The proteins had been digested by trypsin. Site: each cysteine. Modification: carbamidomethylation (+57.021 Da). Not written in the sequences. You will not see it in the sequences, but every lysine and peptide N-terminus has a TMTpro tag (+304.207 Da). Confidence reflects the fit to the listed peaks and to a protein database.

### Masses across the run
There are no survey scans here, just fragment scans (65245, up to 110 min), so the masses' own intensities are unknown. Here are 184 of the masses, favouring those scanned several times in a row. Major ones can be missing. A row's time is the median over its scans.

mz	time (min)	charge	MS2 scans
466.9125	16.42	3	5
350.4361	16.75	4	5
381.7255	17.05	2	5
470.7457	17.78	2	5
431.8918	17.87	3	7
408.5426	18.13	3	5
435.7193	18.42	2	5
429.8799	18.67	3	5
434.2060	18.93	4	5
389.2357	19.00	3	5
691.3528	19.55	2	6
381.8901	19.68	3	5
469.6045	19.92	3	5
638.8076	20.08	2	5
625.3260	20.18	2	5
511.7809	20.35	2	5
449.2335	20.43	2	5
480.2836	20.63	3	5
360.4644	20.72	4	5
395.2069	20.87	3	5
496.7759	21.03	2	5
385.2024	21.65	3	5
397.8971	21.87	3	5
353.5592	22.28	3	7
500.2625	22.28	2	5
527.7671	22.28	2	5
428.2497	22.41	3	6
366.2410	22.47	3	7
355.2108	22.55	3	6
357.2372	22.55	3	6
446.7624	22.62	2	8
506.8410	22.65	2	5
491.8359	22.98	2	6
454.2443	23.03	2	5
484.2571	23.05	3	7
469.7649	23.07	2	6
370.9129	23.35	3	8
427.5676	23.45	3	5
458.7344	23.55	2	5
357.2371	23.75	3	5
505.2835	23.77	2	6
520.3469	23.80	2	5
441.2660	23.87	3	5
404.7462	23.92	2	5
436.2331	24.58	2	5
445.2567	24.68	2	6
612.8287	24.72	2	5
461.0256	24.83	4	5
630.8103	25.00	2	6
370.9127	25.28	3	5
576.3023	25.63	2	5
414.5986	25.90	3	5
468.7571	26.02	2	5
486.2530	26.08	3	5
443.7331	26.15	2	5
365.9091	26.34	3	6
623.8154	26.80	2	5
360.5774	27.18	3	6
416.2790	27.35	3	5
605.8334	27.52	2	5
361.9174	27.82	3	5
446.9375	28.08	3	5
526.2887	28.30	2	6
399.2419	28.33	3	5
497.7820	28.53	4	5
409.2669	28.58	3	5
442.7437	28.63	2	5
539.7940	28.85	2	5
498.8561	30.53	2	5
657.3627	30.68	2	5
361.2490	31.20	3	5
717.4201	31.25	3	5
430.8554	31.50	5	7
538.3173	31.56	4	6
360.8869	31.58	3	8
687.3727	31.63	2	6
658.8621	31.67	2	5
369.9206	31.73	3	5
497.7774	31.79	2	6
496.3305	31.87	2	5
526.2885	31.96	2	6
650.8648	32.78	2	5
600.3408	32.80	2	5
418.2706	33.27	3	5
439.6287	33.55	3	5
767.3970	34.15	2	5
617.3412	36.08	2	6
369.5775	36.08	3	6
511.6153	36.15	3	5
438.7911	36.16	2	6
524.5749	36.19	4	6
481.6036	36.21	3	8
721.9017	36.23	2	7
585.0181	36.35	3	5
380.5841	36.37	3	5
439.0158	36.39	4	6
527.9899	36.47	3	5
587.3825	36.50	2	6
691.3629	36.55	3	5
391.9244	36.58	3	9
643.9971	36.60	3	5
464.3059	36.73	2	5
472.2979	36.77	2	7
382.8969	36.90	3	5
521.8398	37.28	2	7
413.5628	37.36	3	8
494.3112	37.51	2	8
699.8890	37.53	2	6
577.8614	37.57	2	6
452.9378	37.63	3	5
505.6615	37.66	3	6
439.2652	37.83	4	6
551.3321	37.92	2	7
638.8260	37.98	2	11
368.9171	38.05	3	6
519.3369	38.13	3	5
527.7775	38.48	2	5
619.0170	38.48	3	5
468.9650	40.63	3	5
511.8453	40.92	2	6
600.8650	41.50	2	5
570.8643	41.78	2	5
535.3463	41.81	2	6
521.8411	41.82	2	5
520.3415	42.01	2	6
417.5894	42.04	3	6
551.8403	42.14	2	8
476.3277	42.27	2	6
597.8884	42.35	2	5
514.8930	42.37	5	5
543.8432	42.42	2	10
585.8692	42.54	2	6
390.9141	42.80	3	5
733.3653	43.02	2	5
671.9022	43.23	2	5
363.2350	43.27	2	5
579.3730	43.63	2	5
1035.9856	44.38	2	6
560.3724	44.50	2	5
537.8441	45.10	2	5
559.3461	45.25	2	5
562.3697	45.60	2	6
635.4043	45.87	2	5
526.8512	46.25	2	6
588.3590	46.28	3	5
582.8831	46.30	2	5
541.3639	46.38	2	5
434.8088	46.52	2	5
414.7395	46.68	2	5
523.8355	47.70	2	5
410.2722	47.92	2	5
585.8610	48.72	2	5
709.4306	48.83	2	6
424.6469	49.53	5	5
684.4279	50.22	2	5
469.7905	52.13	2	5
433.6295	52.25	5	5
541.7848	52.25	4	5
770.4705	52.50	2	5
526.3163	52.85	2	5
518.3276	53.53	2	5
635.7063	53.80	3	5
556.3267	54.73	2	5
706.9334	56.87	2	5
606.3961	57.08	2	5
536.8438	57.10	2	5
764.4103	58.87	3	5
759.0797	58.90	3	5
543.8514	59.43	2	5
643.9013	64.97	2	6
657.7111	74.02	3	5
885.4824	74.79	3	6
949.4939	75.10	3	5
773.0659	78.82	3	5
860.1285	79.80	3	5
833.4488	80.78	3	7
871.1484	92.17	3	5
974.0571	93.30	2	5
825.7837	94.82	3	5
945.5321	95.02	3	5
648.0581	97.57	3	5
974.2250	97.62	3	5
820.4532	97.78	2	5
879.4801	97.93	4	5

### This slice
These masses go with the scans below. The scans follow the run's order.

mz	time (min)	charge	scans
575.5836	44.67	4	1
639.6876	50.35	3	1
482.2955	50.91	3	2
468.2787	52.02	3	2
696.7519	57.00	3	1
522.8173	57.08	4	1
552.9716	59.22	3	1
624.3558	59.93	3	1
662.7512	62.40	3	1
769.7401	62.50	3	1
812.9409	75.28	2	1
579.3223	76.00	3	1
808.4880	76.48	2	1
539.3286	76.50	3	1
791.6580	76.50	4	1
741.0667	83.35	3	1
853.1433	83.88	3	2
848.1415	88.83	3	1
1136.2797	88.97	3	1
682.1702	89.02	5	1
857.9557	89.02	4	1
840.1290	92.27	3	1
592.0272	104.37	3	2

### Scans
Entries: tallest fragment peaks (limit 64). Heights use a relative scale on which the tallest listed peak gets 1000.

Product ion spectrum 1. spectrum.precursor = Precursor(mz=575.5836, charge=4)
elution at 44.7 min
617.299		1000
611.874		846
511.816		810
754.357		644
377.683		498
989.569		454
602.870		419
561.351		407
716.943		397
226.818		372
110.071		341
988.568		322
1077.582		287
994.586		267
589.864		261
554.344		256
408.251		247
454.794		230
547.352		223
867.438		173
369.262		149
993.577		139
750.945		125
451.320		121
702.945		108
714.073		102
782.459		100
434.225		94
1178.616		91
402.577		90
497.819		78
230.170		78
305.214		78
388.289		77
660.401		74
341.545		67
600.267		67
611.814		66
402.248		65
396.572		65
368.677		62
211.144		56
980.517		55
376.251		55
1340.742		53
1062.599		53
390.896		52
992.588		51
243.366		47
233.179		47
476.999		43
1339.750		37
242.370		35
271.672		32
Possible sequences:
- KGNNVTPLIHGGAQER: 99%
What each peak is: 617.299 is y6 | 754.357 is y7 | 377.683 is y7^2 | 867.438 is y8 | 434.225 is y8^2 | 980.517 is y9 | 1077.582 is y10 | 1178.616 is y11 | 369.262 is b1^2 | 454.794 is b3^2 | 511.816 is b4^2 | 561.351 is b5^2 | 611.874 is b6^2 | 660.401 is b7^2 | 716.943 is b8^2 | 600.267 is y6-NH3 | 368.677 is y7-H2O^2 | 602.870 is b6-H2O^2 | 989.569 is b14-H2O^2 | 211.144 is int PL | 110.071 is imm. H | 305.214 is cleaved tag

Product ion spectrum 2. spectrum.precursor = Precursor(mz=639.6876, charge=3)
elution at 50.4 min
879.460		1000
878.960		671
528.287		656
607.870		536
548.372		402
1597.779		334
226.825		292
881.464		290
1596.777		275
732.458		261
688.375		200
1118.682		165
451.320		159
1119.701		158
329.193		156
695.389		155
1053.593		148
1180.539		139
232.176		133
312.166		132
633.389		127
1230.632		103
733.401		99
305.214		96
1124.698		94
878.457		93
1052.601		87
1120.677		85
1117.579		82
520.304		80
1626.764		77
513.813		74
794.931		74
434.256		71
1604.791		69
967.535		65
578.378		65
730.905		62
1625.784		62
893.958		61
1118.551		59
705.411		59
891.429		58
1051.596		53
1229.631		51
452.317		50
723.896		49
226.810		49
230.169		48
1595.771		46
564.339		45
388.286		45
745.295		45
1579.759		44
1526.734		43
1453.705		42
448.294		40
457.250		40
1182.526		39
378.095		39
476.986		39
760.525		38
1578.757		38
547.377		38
Possible sequences:
- KTGMTFDAQPGR: 99%
What each peak is: 329.193 is y3 | 457.250 is y4 | 528.287 is y5 | 891.429 is y8 | 1180.539 is y11 | 448.294 is b3^2 | 513.813 is b4^2 | 564.339 is b5^2 | 695.389 is b7^2 | 730.905 is b8^2 | 794.931 is b9^2 | 312.166 is y3-NH3 | 305.214 is cleaved tag

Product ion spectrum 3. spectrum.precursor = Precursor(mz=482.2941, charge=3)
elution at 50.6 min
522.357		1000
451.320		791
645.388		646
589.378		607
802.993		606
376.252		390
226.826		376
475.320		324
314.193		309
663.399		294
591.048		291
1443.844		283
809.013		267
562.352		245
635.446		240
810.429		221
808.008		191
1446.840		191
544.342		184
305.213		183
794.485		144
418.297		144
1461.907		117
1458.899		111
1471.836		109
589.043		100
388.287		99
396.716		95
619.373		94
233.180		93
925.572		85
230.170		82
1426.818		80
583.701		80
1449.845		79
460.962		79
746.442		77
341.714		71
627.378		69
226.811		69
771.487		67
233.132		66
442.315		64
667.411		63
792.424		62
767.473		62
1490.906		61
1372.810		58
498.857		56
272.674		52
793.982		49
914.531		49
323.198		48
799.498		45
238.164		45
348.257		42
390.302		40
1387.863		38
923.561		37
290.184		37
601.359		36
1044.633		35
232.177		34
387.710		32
Possible sequences:
- AVSTM[Oxidation]IAK: 99%
What each peak is: 451.320 is y1 | 522.357 is y2 | 635.446 is y3 | 376.252 is b1 | 475.320 is b2 | 562.352 is b3 | 663.399 is b4 | 810.429 is b5 | 544.342 is b3-H2O | 645.388 is b4-H2O | 746.442 is b5-CH4SO | 792.424 is b5-H2O | 348.257 is a1 | 460.962 is parent-CH4SO^3 | 305.213 is cleaved tag

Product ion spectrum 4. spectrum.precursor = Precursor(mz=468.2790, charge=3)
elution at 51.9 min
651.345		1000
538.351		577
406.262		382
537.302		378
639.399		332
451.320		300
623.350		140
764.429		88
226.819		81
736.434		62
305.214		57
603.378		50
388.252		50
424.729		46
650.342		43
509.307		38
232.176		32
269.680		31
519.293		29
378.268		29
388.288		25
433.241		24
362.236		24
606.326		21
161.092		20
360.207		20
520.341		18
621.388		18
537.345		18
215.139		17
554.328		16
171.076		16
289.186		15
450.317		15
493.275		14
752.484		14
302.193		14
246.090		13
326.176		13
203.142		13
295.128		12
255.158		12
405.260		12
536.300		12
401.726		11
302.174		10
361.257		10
Possible sequences:
- TMNITSK: 99%
What each peak is: 451.320 is y1 | 538.351 is y2 | 269.680 is y2^2 | 639.399 is y3 | 752.484 is y4 | 406.262 is b1 | 537.302 is b2 | 651.345 is b3 | 764.429 is b4 | 520.341 is y2-H2O | 621.388 is y3-H2O | 519.293 is b2-H2O | 378.268 is a1 | 509.307 is a2 | 623.350 is a3 | 736.434 is a4 | 215.139 is int IT | 246.090 is int MN | 305.214 is cleaved tag

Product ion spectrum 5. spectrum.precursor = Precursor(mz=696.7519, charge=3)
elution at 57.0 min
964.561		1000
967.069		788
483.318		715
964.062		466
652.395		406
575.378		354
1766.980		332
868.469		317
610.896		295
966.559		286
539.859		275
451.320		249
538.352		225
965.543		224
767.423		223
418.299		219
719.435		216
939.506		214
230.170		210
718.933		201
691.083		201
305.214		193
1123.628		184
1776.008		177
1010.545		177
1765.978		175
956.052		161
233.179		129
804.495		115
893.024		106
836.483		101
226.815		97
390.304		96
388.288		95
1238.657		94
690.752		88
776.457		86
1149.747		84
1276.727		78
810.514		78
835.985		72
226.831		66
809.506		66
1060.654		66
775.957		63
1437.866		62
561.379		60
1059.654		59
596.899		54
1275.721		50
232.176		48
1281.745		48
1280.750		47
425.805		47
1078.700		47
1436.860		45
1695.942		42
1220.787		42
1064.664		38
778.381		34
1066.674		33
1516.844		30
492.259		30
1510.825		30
Possible sequences:
- IKDLAATDNSK: 99%
What each peak is: 451.320 is y1 | 538.352 is y2 | 652.395 is y3 | 767.423 is y4 | 868.469 is y5 | 939.506 is y6 | 1010.545 is y7 | 1123.628 is y8 | 1238.657 is y9 | 835.985 is y10^2 | 418.299 is b1 | 425.805 is b2^2 | 483.318 is b3^2 | 539.859 is b4^2 | 1149.747 is b5 | 575.378 is b5^2 | 1220.787 is b6 | 610.896 is b6^2 | 1436.860 is b8 | 718.933 is b8^2 | 775.957 is b9^2 | 390.304 is a1 | 690.752 is parent-H2O^3 | 691.083 is parent-NH3^3 | 305.214 is cleaved tag | 719.435 is b8^2 13C | 776.457 is b9^2 13C | 836.483 is y10^2 13C | 1437.866 is b8 13C

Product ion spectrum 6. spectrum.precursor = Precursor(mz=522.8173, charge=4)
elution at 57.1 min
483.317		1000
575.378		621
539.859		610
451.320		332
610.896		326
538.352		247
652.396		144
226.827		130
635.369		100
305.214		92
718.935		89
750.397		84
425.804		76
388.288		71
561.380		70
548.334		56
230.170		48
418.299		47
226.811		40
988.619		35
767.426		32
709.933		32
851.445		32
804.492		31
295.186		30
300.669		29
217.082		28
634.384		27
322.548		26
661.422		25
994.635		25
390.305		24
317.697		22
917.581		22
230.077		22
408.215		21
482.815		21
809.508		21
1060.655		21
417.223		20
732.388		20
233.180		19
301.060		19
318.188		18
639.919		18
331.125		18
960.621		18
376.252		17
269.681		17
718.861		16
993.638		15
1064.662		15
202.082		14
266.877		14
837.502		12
The same neutral mass as scan 5, in a different charge state and at about the same time. The peaks in common include scan 5's b4^2, b5^2, b6^2, b8^2, y1, y2, y3 and y4.
Possible sequences:
- IKDLAATDNSK: 99%
What each peak is: 451.320 is y1 | 538.352 is y2 | 269.681 is y2^2 | 652.396 is y3 | 767.426 is y4 | 418.299 is b1 | 425.804 is b2^2 | 483.317 is b3^2 | 539.859 is b4^2 | 575.378 is b5^2 | 610.896 is b6^2 | 661.422 is b7^2 | 718.935 is b8^2 | 634.384 is y3-H2O | 635.369 is y3-NH3 | 317.697 is y3-H2O^2 | 318.188 is y3-NH3^2 | 750.397 is y4-NH3 | 851.445 is y5-NH3 | 709.933 is b8-H2O^2 | 390.305 is a1 | 202.082 is int NS | 217.082 is int TD | 230.077 is int DN | 331.125 is int TDN | 548.334 is int KD | 305.214 is cleaved tag

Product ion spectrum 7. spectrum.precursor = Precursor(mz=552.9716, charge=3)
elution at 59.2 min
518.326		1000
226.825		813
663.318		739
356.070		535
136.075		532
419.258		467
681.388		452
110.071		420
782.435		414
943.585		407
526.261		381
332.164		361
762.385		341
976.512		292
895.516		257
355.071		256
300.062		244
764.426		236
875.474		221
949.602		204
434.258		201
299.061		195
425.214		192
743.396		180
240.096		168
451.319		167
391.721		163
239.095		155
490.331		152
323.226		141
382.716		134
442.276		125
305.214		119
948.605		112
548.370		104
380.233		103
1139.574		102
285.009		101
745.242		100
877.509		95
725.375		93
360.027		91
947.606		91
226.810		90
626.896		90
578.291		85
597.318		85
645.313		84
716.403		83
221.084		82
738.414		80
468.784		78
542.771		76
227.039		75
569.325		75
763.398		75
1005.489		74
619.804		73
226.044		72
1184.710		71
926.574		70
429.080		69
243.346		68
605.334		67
Possible sequences:
- NVYTLVHTSYR: 99%
What each peak is: 425.214 is y3 | 526.261 is y4 | 663.318 is y5 | 332.164 is y5^2 | 762.385 is y6 | 875.474 is y7 | 976.512 is y8 | 1139.574 is y9 | 419.258 is b1 | 518.326 is b2 | 681.388 is b3 | 782.435 is b4 | 895.516 is b5 | 645.313 is y5-H2O | 764.426 is b4-H2O | 877.509 is b5-H2O | 490.331 is a2 | 110.071 is imm. H | 136.075 is imm. Y | 305.214 is cleaved tag

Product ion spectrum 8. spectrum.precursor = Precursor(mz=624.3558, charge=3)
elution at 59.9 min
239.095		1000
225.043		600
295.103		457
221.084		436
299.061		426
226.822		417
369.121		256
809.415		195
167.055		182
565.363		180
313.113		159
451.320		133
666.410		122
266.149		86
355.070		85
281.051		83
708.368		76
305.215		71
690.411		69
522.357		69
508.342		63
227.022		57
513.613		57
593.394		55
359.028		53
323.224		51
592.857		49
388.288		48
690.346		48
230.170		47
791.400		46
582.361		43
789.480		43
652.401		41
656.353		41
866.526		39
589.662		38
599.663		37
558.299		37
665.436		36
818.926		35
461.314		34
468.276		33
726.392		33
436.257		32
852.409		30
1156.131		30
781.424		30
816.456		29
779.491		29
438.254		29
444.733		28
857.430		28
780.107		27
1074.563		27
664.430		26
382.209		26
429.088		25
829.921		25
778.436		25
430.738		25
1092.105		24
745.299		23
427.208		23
Possible sequences:
- GSMAGTPVSITGGK: 90%
What each peak is: 451.320 is y1 | 508.342 is y2 | 565.363 is y3 | 666.410 is y4 | 779.491 is y5 | 866.526 is y6 | 708.368 is b5 | 809.415 is b6 | 791.400 is b6-H2O | 1074.563 is b9-H2O | 781.424 is a6 | 305.215 is cleaved tag

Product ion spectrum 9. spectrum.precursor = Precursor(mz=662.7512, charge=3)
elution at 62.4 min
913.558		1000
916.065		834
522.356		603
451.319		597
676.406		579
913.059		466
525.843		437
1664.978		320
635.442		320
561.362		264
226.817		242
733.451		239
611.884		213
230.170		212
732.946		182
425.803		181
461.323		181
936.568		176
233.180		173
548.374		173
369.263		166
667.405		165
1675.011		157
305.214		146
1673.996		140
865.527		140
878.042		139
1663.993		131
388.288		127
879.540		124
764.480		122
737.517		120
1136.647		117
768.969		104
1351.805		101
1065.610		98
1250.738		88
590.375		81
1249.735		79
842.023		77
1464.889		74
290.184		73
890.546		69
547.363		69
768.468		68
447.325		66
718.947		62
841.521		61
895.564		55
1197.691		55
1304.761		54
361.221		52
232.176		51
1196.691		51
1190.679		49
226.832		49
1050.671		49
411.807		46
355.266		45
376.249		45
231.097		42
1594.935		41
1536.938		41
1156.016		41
Possible sequences:
- KLAEATELAK: 99%
What each peak is: 451.319 is y1 | 522.356 is y2 | 635.442 is y3 | 764.480 is y4 | 865.527 is y5 | 936.568 is y6 | 1065.610 is y7 | 1136.647 is y8 | 1249.735 is y9 | 737.517 is b1 | 369.263 is b1^2 | 425.803 is b2^2 | 461.323 is b3^2 | 1050.671 is b4 | 525.843 is b4^2 | 561.362 is b5^2 | 611.884 is b6^2 | 1351.805 is b7 | 676.406 is b7^2 | 1464.889 is b8 | 732.946 is b8^2 | 768.468 is b9^2 | 667.405 is b7-H2O^2 | 231.097 is int TE | 305.214 is cleaved tag | 733.451 is b8^2 13C | 768.969 is b9^2 13C | 1250.738 is y9 13C

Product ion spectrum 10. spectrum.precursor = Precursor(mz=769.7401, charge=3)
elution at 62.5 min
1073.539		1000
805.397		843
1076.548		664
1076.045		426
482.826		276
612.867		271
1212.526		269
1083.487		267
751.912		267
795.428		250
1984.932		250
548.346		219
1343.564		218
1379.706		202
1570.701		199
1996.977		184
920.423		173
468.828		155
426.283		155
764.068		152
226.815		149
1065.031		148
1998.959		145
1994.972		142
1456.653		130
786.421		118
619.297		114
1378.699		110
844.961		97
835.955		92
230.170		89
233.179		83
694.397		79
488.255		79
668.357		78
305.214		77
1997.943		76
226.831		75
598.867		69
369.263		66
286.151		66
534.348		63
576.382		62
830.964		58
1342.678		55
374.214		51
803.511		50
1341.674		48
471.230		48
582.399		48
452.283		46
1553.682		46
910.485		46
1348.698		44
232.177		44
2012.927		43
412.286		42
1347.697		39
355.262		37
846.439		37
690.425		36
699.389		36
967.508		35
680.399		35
Possible sequences:
- KNLMEYDSVMNAQR: 99%
What each peak is: 374.214 is y3 | 488.255 is y4 | 619.297 is y5 | 805.397 is y7 | 920.423 is y8 | 1083.487 is y9 | 1212.526 is y10 | 1343.564 is y11 | 1456.653 is y12 | 1570.701 is y13 | 369.263 is b1^2 | 426.283 is b2^2 | 482.826 is b3^2 | 548.346 is b4^2 | 612.867 is b5^2 | 694.397 is b6^2 | 751.912 is b7^2 | 795.428 is b8^2 | 844.961 is b9^2 | 910.485 is b10^2 | 967.508 is b11^2 | 286.151 is y2-NH3 | 471.230 is y4-NH3 | 1553.682 is y13-NH3 | 786.421 is b8-H2O^2 | 835.955 is b9-H2O^2 | 764.068 is parent-NH3^3 | 305.214 is cleaved tag

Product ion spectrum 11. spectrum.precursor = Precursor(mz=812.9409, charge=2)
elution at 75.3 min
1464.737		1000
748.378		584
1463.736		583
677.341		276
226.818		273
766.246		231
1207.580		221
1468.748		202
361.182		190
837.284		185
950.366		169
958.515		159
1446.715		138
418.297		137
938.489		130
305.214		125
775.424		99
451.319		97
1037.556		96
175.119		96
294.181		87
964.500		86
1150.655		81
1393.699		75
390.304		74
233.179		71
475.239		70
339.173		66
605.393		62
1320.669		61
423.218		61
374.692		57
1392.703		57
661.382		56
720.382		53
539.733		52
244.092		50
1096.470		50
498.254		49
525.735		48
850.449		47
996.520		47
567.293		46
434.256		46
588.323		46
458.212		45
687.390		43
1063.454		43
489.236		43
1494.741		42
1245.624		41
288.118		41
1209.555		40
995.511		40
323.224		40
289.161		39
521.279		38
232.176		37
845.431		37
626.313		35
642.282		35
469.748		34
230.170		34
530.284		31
Possible sequences:
- LGGENYVLWGGR: 99%
What each peak is: 175.119 is y1 | 289.161 is y3 | 475.239 is y4 | 588.323 is y5 | 687.390 is y6 | 850.449 is y7 | 964.500 is y8 | 1207.580 is y11 | 418.297 is b1 | 661.382 is b4 | 775.424 is b5 | 938.489 is b6 | 1037.556 is b7 | 458.212 is y4-NH3 | 390.304 is a1 | 305.214 is cleaved tag

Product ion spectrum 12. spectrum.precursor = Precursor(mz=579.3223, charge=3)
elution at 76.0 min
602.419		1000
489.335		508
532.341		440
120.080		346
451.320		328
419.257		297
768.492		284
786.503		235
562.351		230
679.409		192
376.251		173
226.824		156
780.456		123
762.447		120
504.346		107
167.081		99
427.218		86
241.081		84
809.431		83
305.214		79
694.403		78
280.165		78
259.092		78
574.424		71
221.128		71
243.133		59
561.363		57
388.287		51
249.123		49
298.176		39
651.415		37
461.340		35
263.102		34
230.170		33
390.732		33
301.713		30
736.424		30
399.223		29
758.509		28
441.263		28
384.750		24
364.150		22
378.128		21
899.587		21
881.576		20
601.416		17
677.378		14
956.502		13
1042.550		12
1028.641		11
Possible sequences:
- NIFTFDDQK: 99%
What each peak is: 451.320 is y1 | 694.403 is y3 | 809.431 is y4 | 956.502 is y5 | 419.257 is b1 | 532.341 is b2 | 679.409 is b3 | 780.456 is b4 | 1042.550 is b6 | 562.351 is y2-NH3 | 677.378 is y3-NH3 | 762.447 is b4-H2O | 504.346 is a2 | 651.415 is a3 | 364.150 is int TFD | 378.128 is int FDD | 120.080 is imm. F | 305.214 is cleaved tag

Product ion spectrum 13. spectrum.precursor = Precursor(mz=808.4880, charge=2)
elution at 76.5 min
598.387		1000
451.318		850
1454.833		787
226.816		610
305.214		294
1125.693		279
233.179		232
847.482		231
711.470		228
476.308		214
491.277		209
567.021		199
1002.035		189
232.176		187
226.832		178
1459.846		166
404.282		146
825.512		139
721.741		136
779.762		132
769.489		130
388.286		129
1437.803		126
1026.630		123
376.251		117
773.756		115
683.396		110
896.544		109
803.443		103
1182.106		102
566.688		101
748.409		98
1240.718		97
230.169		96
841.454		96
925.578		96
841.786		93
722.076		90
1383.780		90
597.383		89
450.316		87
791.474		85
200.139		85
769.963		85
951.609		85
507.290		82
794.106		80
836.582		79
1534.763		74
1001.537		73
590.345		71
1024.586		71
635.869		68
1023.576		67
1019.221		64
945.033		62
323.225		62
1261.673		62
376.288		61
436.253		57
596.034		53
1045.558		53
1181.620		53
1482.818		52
Possible sequences:
- ADVTGVPTLLVAR: 90%
What each peak is: 769.489 is y7 | 925.578 is y9 | 1026.630 is y10 | 1125.693 is y11 | 1240.718 is y12 | 376.251 is b1 | 491.277 is b2 | 590.345 is b3 | 748.409 is b5 | 847.482 is b6 | 305.214 is cleaved tag

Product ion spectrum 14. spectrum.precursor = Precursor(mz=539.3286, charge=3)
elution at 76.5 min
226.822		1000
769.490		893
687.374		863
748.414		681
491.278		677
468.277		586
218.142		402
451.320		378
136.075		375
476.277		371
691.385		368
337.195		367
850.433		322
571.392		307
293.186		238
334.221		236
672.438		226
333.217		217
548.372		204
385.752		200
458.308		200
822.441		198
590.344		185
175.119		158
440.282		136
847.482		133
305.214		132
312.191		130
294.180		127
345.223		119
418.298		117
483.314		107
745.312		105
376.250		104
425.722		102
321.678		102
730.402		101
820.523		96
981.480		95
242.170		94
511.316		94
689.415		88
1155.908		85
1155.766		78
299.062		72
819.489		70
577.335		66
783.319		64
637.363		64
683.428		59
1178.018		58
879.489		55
Same neutral mass as scan 13, at another charge and at about the same time. Shared peaks include that scan's b1, b2, b3, b5, b6 and y7.
Possible sequences:
- ADVTGVPTLLVAR: 99%
What each peak is: 175.119 is y1 | 345.223 is y3 | 458.308 is y4 | 571.392 is y5 | 672.438 is y6 | 769.490 is y7 | 376.250 is b1 | 491.278 is b2 | 590.344 is b3 | 748.414 is b5 | 847.482 is b6 | 730.402 is b5-H2O | 819.489 is a6 | 294.180 is int PTL-H2O | 312.191 is int PTL | 305.214 is cleaved tag

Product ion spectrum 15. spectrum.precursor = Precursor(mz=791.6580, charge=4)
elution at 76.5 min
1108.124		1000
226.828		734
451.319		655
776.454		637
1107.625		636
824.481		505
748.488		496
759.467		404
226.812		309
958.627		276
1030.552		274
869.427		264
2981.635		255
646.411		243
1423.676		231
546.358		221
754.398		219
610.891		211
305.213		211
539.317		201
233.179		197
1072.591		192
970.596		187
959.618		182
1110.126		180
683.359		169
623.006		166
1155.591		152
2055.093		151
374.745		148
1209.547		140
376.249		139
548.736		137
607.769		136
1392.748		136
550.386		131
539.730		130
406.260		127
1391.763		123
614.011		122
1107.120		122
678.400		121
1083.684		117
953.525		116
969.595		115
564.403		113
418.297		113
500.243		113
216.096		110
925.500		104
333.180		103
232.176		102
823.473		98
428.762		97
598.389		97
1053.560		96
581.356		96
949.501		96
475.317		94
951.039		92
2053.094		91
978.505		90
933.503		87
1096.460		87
Possible sequences:
- SFSGADCNATNNEPIWHPIPSIK: 90%
What each peak is: 451.319 is y1 | 564.403 is y2 | 748.488 is y4 | 374.745 is y4^2 | 958.627 is y6 | 539.317 is b2 | 683.359 is b4 | 754.398 is b5 | 869.427 is b6 | 305.213 is cleaved tag

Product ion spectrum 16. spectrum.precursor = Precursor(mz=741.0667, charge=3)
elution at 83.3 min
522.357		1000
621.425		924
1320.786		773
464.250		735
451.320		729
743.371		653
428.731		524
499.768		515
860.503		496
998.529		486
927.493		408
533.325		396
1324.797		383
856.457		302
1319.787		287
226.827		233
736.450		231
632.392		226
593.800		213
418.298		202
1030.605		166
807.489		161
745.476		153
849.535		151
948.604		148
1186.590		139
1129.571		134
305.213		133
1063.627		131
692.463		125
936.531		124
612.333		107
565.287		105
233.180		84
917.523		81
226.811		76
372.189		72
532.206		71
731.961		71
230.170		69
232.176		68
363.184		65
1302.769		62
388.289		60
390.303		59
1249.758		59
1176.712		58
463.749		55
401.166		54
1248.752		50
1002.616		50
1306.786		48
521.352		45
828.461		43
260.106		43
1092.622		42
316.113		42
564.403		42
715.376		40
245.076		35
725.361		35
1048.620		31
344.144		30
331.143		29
Possible sequences:
- YGSMIAAMGVEDAVAK: 65%
- YGSMLAAMGVEDAVAK: 35%
I/L variants: identical fragment masses.
What each peak is under the best match: 451.320 is y1 | 522.357 is y2 | 621.425 is y3 | 692.463 is y4 | 807.489 is y5 | 936.531 is y6 | 1092.622 is y8 | 612.333 is b3 | 743.371 is b4 | 856.457 is b5 | 927.493 is b6 | 998.529 is b7 | 1129.571 is b8 | 1186.590 is b9 | 725.361 is b4-H2O | 715.376 is a4 | 828.461 is a5 | 245.076 is int ED | 260.106 is int AMG | 316.113 is int EDA | 331.143 is int AAMG | 344.144 is int VED | 401.166 is int GVED | 305.213 is cleaved tag
Likely also present: LDVLDGLK (2+, m/z 740.96): 533.325 is b2 | 564.403 is y2 | 632.392 is b3 | 736.450 is y4 | 745.476 is b4 | 849.535 is y5 | 860.503 is b5 | 917.523 is b6 | 948.604 is y6 | 1030.605 is b7 | 1063.627 is y7

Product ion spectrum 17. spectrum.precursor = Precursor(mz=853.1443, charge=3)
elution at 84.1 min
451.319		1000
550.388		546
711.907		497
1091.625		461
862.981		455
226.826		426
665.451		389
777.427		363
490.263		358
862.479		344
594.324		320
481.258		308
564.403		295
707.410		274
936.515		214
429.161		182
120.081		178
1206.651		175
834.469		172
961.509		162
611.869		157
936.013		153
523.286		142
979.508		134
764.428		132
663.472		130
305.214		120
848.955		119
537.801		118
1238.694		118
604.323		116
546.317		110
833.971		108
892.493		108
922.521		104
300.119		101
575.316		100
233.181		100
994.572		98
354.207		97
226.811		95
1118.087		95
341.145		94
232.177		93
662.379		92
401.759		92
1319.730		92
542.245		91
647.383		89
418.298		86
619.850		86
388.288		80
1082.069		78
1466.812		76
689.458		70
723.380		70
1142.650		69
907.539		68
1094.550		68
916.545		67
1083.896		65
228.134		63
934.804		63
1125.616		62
Possible sequences:
- M[Oxidation]AALGQSIGGIFPSDEIVK: 99%
What each peak is: 451.319 is y1 | 550.388 is y2 | 663.472 is y3 | 907.539 is y5 | 994.572 is y6 | 1091.625 is y7 | 546.317 is y7^2 | 1238.694 is y8 | 619.850 is y8^2 | 523.286 is b2 | 594.324 is b3 | 707.410 is b4 | 764.428 is b5 | 892.493 is b6 | 1206.651 is b10 | 1319.730 is b11 | 537.801 is y7-NH3^2 | 961.509 is b7-H2O | 1142.650 is b10-CH4SO | 228.134 is int IGG | 300.119 is int PSD | 429.161 is int PSDE | 542.245 is int PSDEI | 120.081 is imm. F | 305.214 is cleaved tag

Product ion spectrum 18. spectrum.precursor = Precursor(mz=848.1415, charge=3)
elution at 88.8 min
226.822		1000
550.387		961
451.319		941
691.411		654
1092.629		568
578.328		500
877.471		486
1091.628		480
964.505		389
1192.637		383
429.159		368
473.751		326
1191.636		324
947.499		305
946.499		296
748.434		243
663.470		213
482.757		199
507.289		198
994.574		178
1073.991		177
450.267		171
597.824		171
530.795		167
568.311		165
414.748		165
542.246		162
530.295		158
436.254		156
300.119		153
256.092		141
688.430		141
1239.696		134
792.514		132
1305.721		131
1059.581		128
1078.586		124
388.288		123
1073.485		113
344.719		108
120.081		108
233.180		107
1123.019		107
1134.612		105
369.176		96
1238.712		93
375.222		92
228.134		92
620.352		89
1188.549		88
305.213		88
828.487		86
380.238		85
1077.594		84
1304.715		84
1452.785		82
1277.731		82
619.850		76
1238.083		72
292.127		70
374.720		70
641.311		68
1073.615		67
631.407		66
Compared with scan 17, this peptide measures about 15.01 Da lighter. Shared peaks include scan 17's y1, y2, y3, y6, y7 and y8^2. Moved by the same mass: that scan's b6 to 877.471, b10 to 1191.636, b11 to 1304.715.
Possible sequences:
- MAALGQ[Deamidated]SIGGIFPSDEIVK: 99%
What each peak is: 451.319 is y1 | 550.387 is y2 | 663.470 is y3 | 792.514 is y4 | 994.574 is y6 | 1091.628 is y7 | 619.850 is y8^2 | 436.254 is b1 | 507.289 is b2 | 578.328 is b3 | 691.411 is b4 | 748.434 is b5 | 877.471 is b6 | 964.505 is b7 | 1077.594 is b8 | 1134.612 is b9 | 1191.636 is b10 | 1304.715 is b11 | 1073.615 is y7-H2O | 946.499 is b7-H2O | 1059.581 is b8-H2O | 228.134 is int IGG | 300.119 is int PSD | 429.159 is int PSDE | 542.246 is int PSDEI | 641.311 is int PSDEIV | 120.081 is imm. F | 305.213 is cleaved tag | 620.352 is y8^2 13C | 947.499 is b7-H2O 13C | 1092.629 is y7 13C | 1192.637 is b10 13C | 1305.721 is b11 13C

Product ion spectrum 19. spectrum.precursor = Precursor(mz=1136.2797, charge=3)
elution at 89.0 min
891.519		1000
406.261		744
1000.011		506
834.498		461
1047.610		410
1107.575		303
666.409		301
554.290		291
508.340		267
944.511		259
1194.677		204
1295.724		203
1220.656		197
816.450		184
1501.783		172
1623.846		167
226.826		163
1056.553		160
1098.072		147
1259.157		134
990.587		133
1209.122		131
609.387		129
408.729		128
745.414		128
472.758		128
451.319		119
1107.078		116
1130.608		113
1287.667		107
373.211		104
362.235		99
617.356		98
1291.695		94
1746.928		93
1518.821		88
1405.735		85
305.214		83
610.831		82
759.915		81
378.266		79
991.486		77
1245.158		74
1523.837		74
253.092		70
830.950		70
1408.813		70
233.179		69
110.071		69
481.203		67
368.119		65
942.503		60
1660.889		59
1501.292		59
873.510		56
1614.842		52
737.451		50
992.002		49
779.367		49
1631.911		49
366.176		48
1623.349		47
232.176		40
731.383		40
Possible sequences:
- TPNQAQYIANILDHDITFGVGPAGTGK: 99%
What each peak is: 451.319 is y1 | 508.340 is y2 | 609.387 is y3 | 666.409 is y4 | 737.451 is y5 | 834.498 is y6 | 891.519 is y7 | 990.587 is y8 | 1047.610 is y9 | 1194.677 is y10 | 1295.724 is y11 | 1408.813 is y12 | 1523.837 is y13 | 1660.889 is y14 | 830.950 is y14^2 | 1501.292 is y26^2 | 406.261 is b1 | 617.356 is b3 | 745.414 is b4 | 816.450 is b5 | 944.511 is b6 | 1107.575 is b7 | 1220.656 is b8 | 1291.695 is b9 | 1405.735 is b10 | 1518.821 is b11 | 1631.911 is b12 | 1746.928 is b13 | 942.503 is b14^2 | 1000.011 is b15^2 | 1056.553 is b16^2 | 1107.078 is b17^2 | 1209.122 is b19^2 | 873.510 is y7-H2O | 1287.667 is y22-NH3^2 | 1501.783 is b11-NH3 | 1098.072 is b17-H2O^2 | 378.266 is a1 | 1130.608 is parent-NH3^3 | 253.092 is int DH | 366.176 is int LDH | 368.119 is int DHD | 481.203 is int LDHD | 110.071 is imm. H | 305.214 is cleaved tag

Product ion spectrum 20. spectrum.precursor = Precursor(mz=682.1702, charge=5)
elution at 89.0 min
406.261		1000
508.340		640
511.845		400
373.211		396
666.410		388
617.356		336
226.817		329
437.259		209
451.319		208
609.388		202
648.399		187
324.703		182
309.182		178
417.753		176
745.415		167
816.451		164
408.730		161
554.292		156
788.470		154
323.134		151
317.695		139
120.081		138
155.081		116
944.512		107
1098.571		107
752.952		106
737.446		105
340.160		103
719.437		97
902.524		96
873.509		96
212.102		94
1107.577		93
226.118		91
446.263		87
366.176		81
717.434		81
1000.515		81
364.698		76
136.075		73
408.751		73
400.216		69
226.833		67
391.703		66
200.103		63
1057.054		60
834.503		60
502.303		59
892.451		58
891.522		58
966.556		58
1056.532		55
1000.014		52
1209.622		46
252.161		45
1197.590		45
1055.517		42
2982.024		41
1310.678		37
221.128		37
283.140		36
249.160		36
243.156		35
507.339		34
Same neutral mass as scan 19, in a different charge state and at about the same time. Recurring here: scan 19's b15^2, y1, y2, y3, y4, y5, y6 and y7.
Possible sequences:
- TPNQAQYIANILDHDITFGVGPAGTGK: 99%
What each peak is: 451.319 is y1 | 508.340 is y2 | 609.388 is y3 | 666.410 is y4 | 737.446 is y5 | 834.503 is y6 | 417.753 is y6^2 | 891.522 is y7 | 446.263 is y7^2 | 406.261 is b1 | 617.356 is b3 | 745.415 is b4 | 816.451 is b5 | 944.512 is b6 | 1107.577 is b7 | 1000.014 is b15^2 | 648.399 is y4-H2O | 324.703 is y4-H2O^2 | 719.437 is y5-H2O | 408.751 is y6-H2O^2 | 873.509 is y7-H2O | 437.259 is y7-H2O^2 | 1098.571 is b17-NH3^2 | 155.081 is int GP | 200.103 is int QA | 212.102 is int PN | 226.118 is int GPA | 283.140 is int GPAG | 340.160 is int PNQ | 366.176 is int LDH | 120.081 is imm. F | 136.075 is imm. Y | 1000.515 is b15^2 13C

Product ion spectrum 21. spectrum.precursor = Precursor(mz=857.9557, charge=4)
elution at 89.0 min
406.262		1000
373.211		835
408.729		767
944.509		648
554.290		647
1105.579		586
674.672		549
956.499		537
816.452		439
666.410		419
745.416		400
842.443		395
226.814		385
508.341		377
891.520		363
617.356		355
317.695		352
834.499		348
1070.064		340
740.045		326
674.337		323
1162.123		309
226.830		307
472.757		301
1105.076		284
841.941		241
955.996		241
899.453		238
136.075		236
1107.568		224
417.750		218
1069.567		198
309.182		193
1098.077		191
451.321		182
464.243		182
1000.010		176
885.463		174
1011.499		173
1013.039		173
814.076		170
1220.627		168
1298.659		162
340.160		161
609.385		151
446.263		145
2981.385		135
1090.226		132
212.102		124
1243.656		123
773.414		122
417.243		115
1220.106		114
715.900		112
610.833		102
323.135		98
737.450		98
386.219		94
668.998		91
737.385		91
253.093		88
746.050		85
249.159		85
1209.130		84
Possible sequences: unidentified

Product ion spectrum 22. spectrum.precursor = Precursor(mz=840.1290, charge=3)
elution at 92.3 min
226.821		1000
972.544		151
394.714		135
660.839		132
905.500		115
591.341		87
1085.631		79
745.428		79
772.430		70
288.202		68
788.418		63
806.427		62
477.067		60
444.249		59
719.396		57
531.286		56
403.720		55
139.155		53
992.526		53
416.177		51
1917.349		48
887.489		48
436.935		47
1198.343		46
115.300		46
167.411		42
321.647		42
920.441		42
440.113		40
Possible sequences:
- GASAQSVSAQELLSLLQNEIR: 99%
What each peak is: 288.202 is y2 | 531.286 is y4 | 772.430 is y6 | 972.544 is y8 | 1085.631 is y9 | 591.341 is b4 | 719.396 is b5 | 806.427 is b6 | 905.500 is b7 | 992.526 is b8 | 788.418 is b6-H2O | 887.489 is b7-H2O | 416.177 is int SAQE

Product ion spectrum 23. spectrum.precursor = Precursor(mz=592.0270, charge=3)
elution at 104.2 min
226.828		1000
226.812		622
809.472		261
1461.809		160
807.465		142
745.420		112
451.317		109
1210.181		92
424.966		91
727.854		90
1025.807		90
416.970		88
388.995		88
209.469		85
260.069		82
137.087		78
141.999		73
Possible sequences: unidentified

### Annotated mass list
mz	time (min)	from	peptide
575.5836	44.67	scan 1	KGNNVTPLIHGGAQER
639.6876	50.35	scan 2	KTGMTFDAQPGR
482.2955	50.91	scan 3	AVSTM[Oxidation]IAK
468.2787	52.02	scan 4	TMNITSK
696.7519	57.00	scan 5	IKDLAATDNSK
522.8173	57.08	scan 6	IKDLAATDNSK
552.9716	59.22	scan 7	NVYTLVHTSYR
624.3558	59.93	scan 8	GSMAGTPVSITGGK
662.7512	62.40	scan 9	KLAEATELAK
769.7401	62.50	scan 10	KNLMEYDSVMNAQR
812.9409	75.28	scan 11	LGGENYVLWGGR
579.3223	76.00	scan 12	NIFTFDDQK
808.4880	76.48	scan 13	ADVTGVPTLLVAR
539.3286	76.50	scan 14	ADVTGVPTLLVAR
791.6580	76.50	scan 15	SFSGADCNATNNEPIWHPIPSIK
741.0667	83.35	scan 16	YGSMIAAMGVEDAVAK (I or L uncertain)
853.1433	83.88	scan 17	M[Oxidation]AALGQSIGGIFPSDEIVK
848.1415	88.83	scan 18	MAALGQ[Deamidated]SIGGIFPSDEIVK
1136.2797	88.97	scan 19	TPNQAQYIANILDHDITFGVGPAGTGK
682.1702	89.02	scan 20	TPNQAQYIANILDHDITFGVGPAGTGK
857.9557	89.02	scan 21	unknown
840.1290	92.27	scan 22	GASAQSVSAQELLSLLQNEIR
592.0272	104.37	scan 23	unknown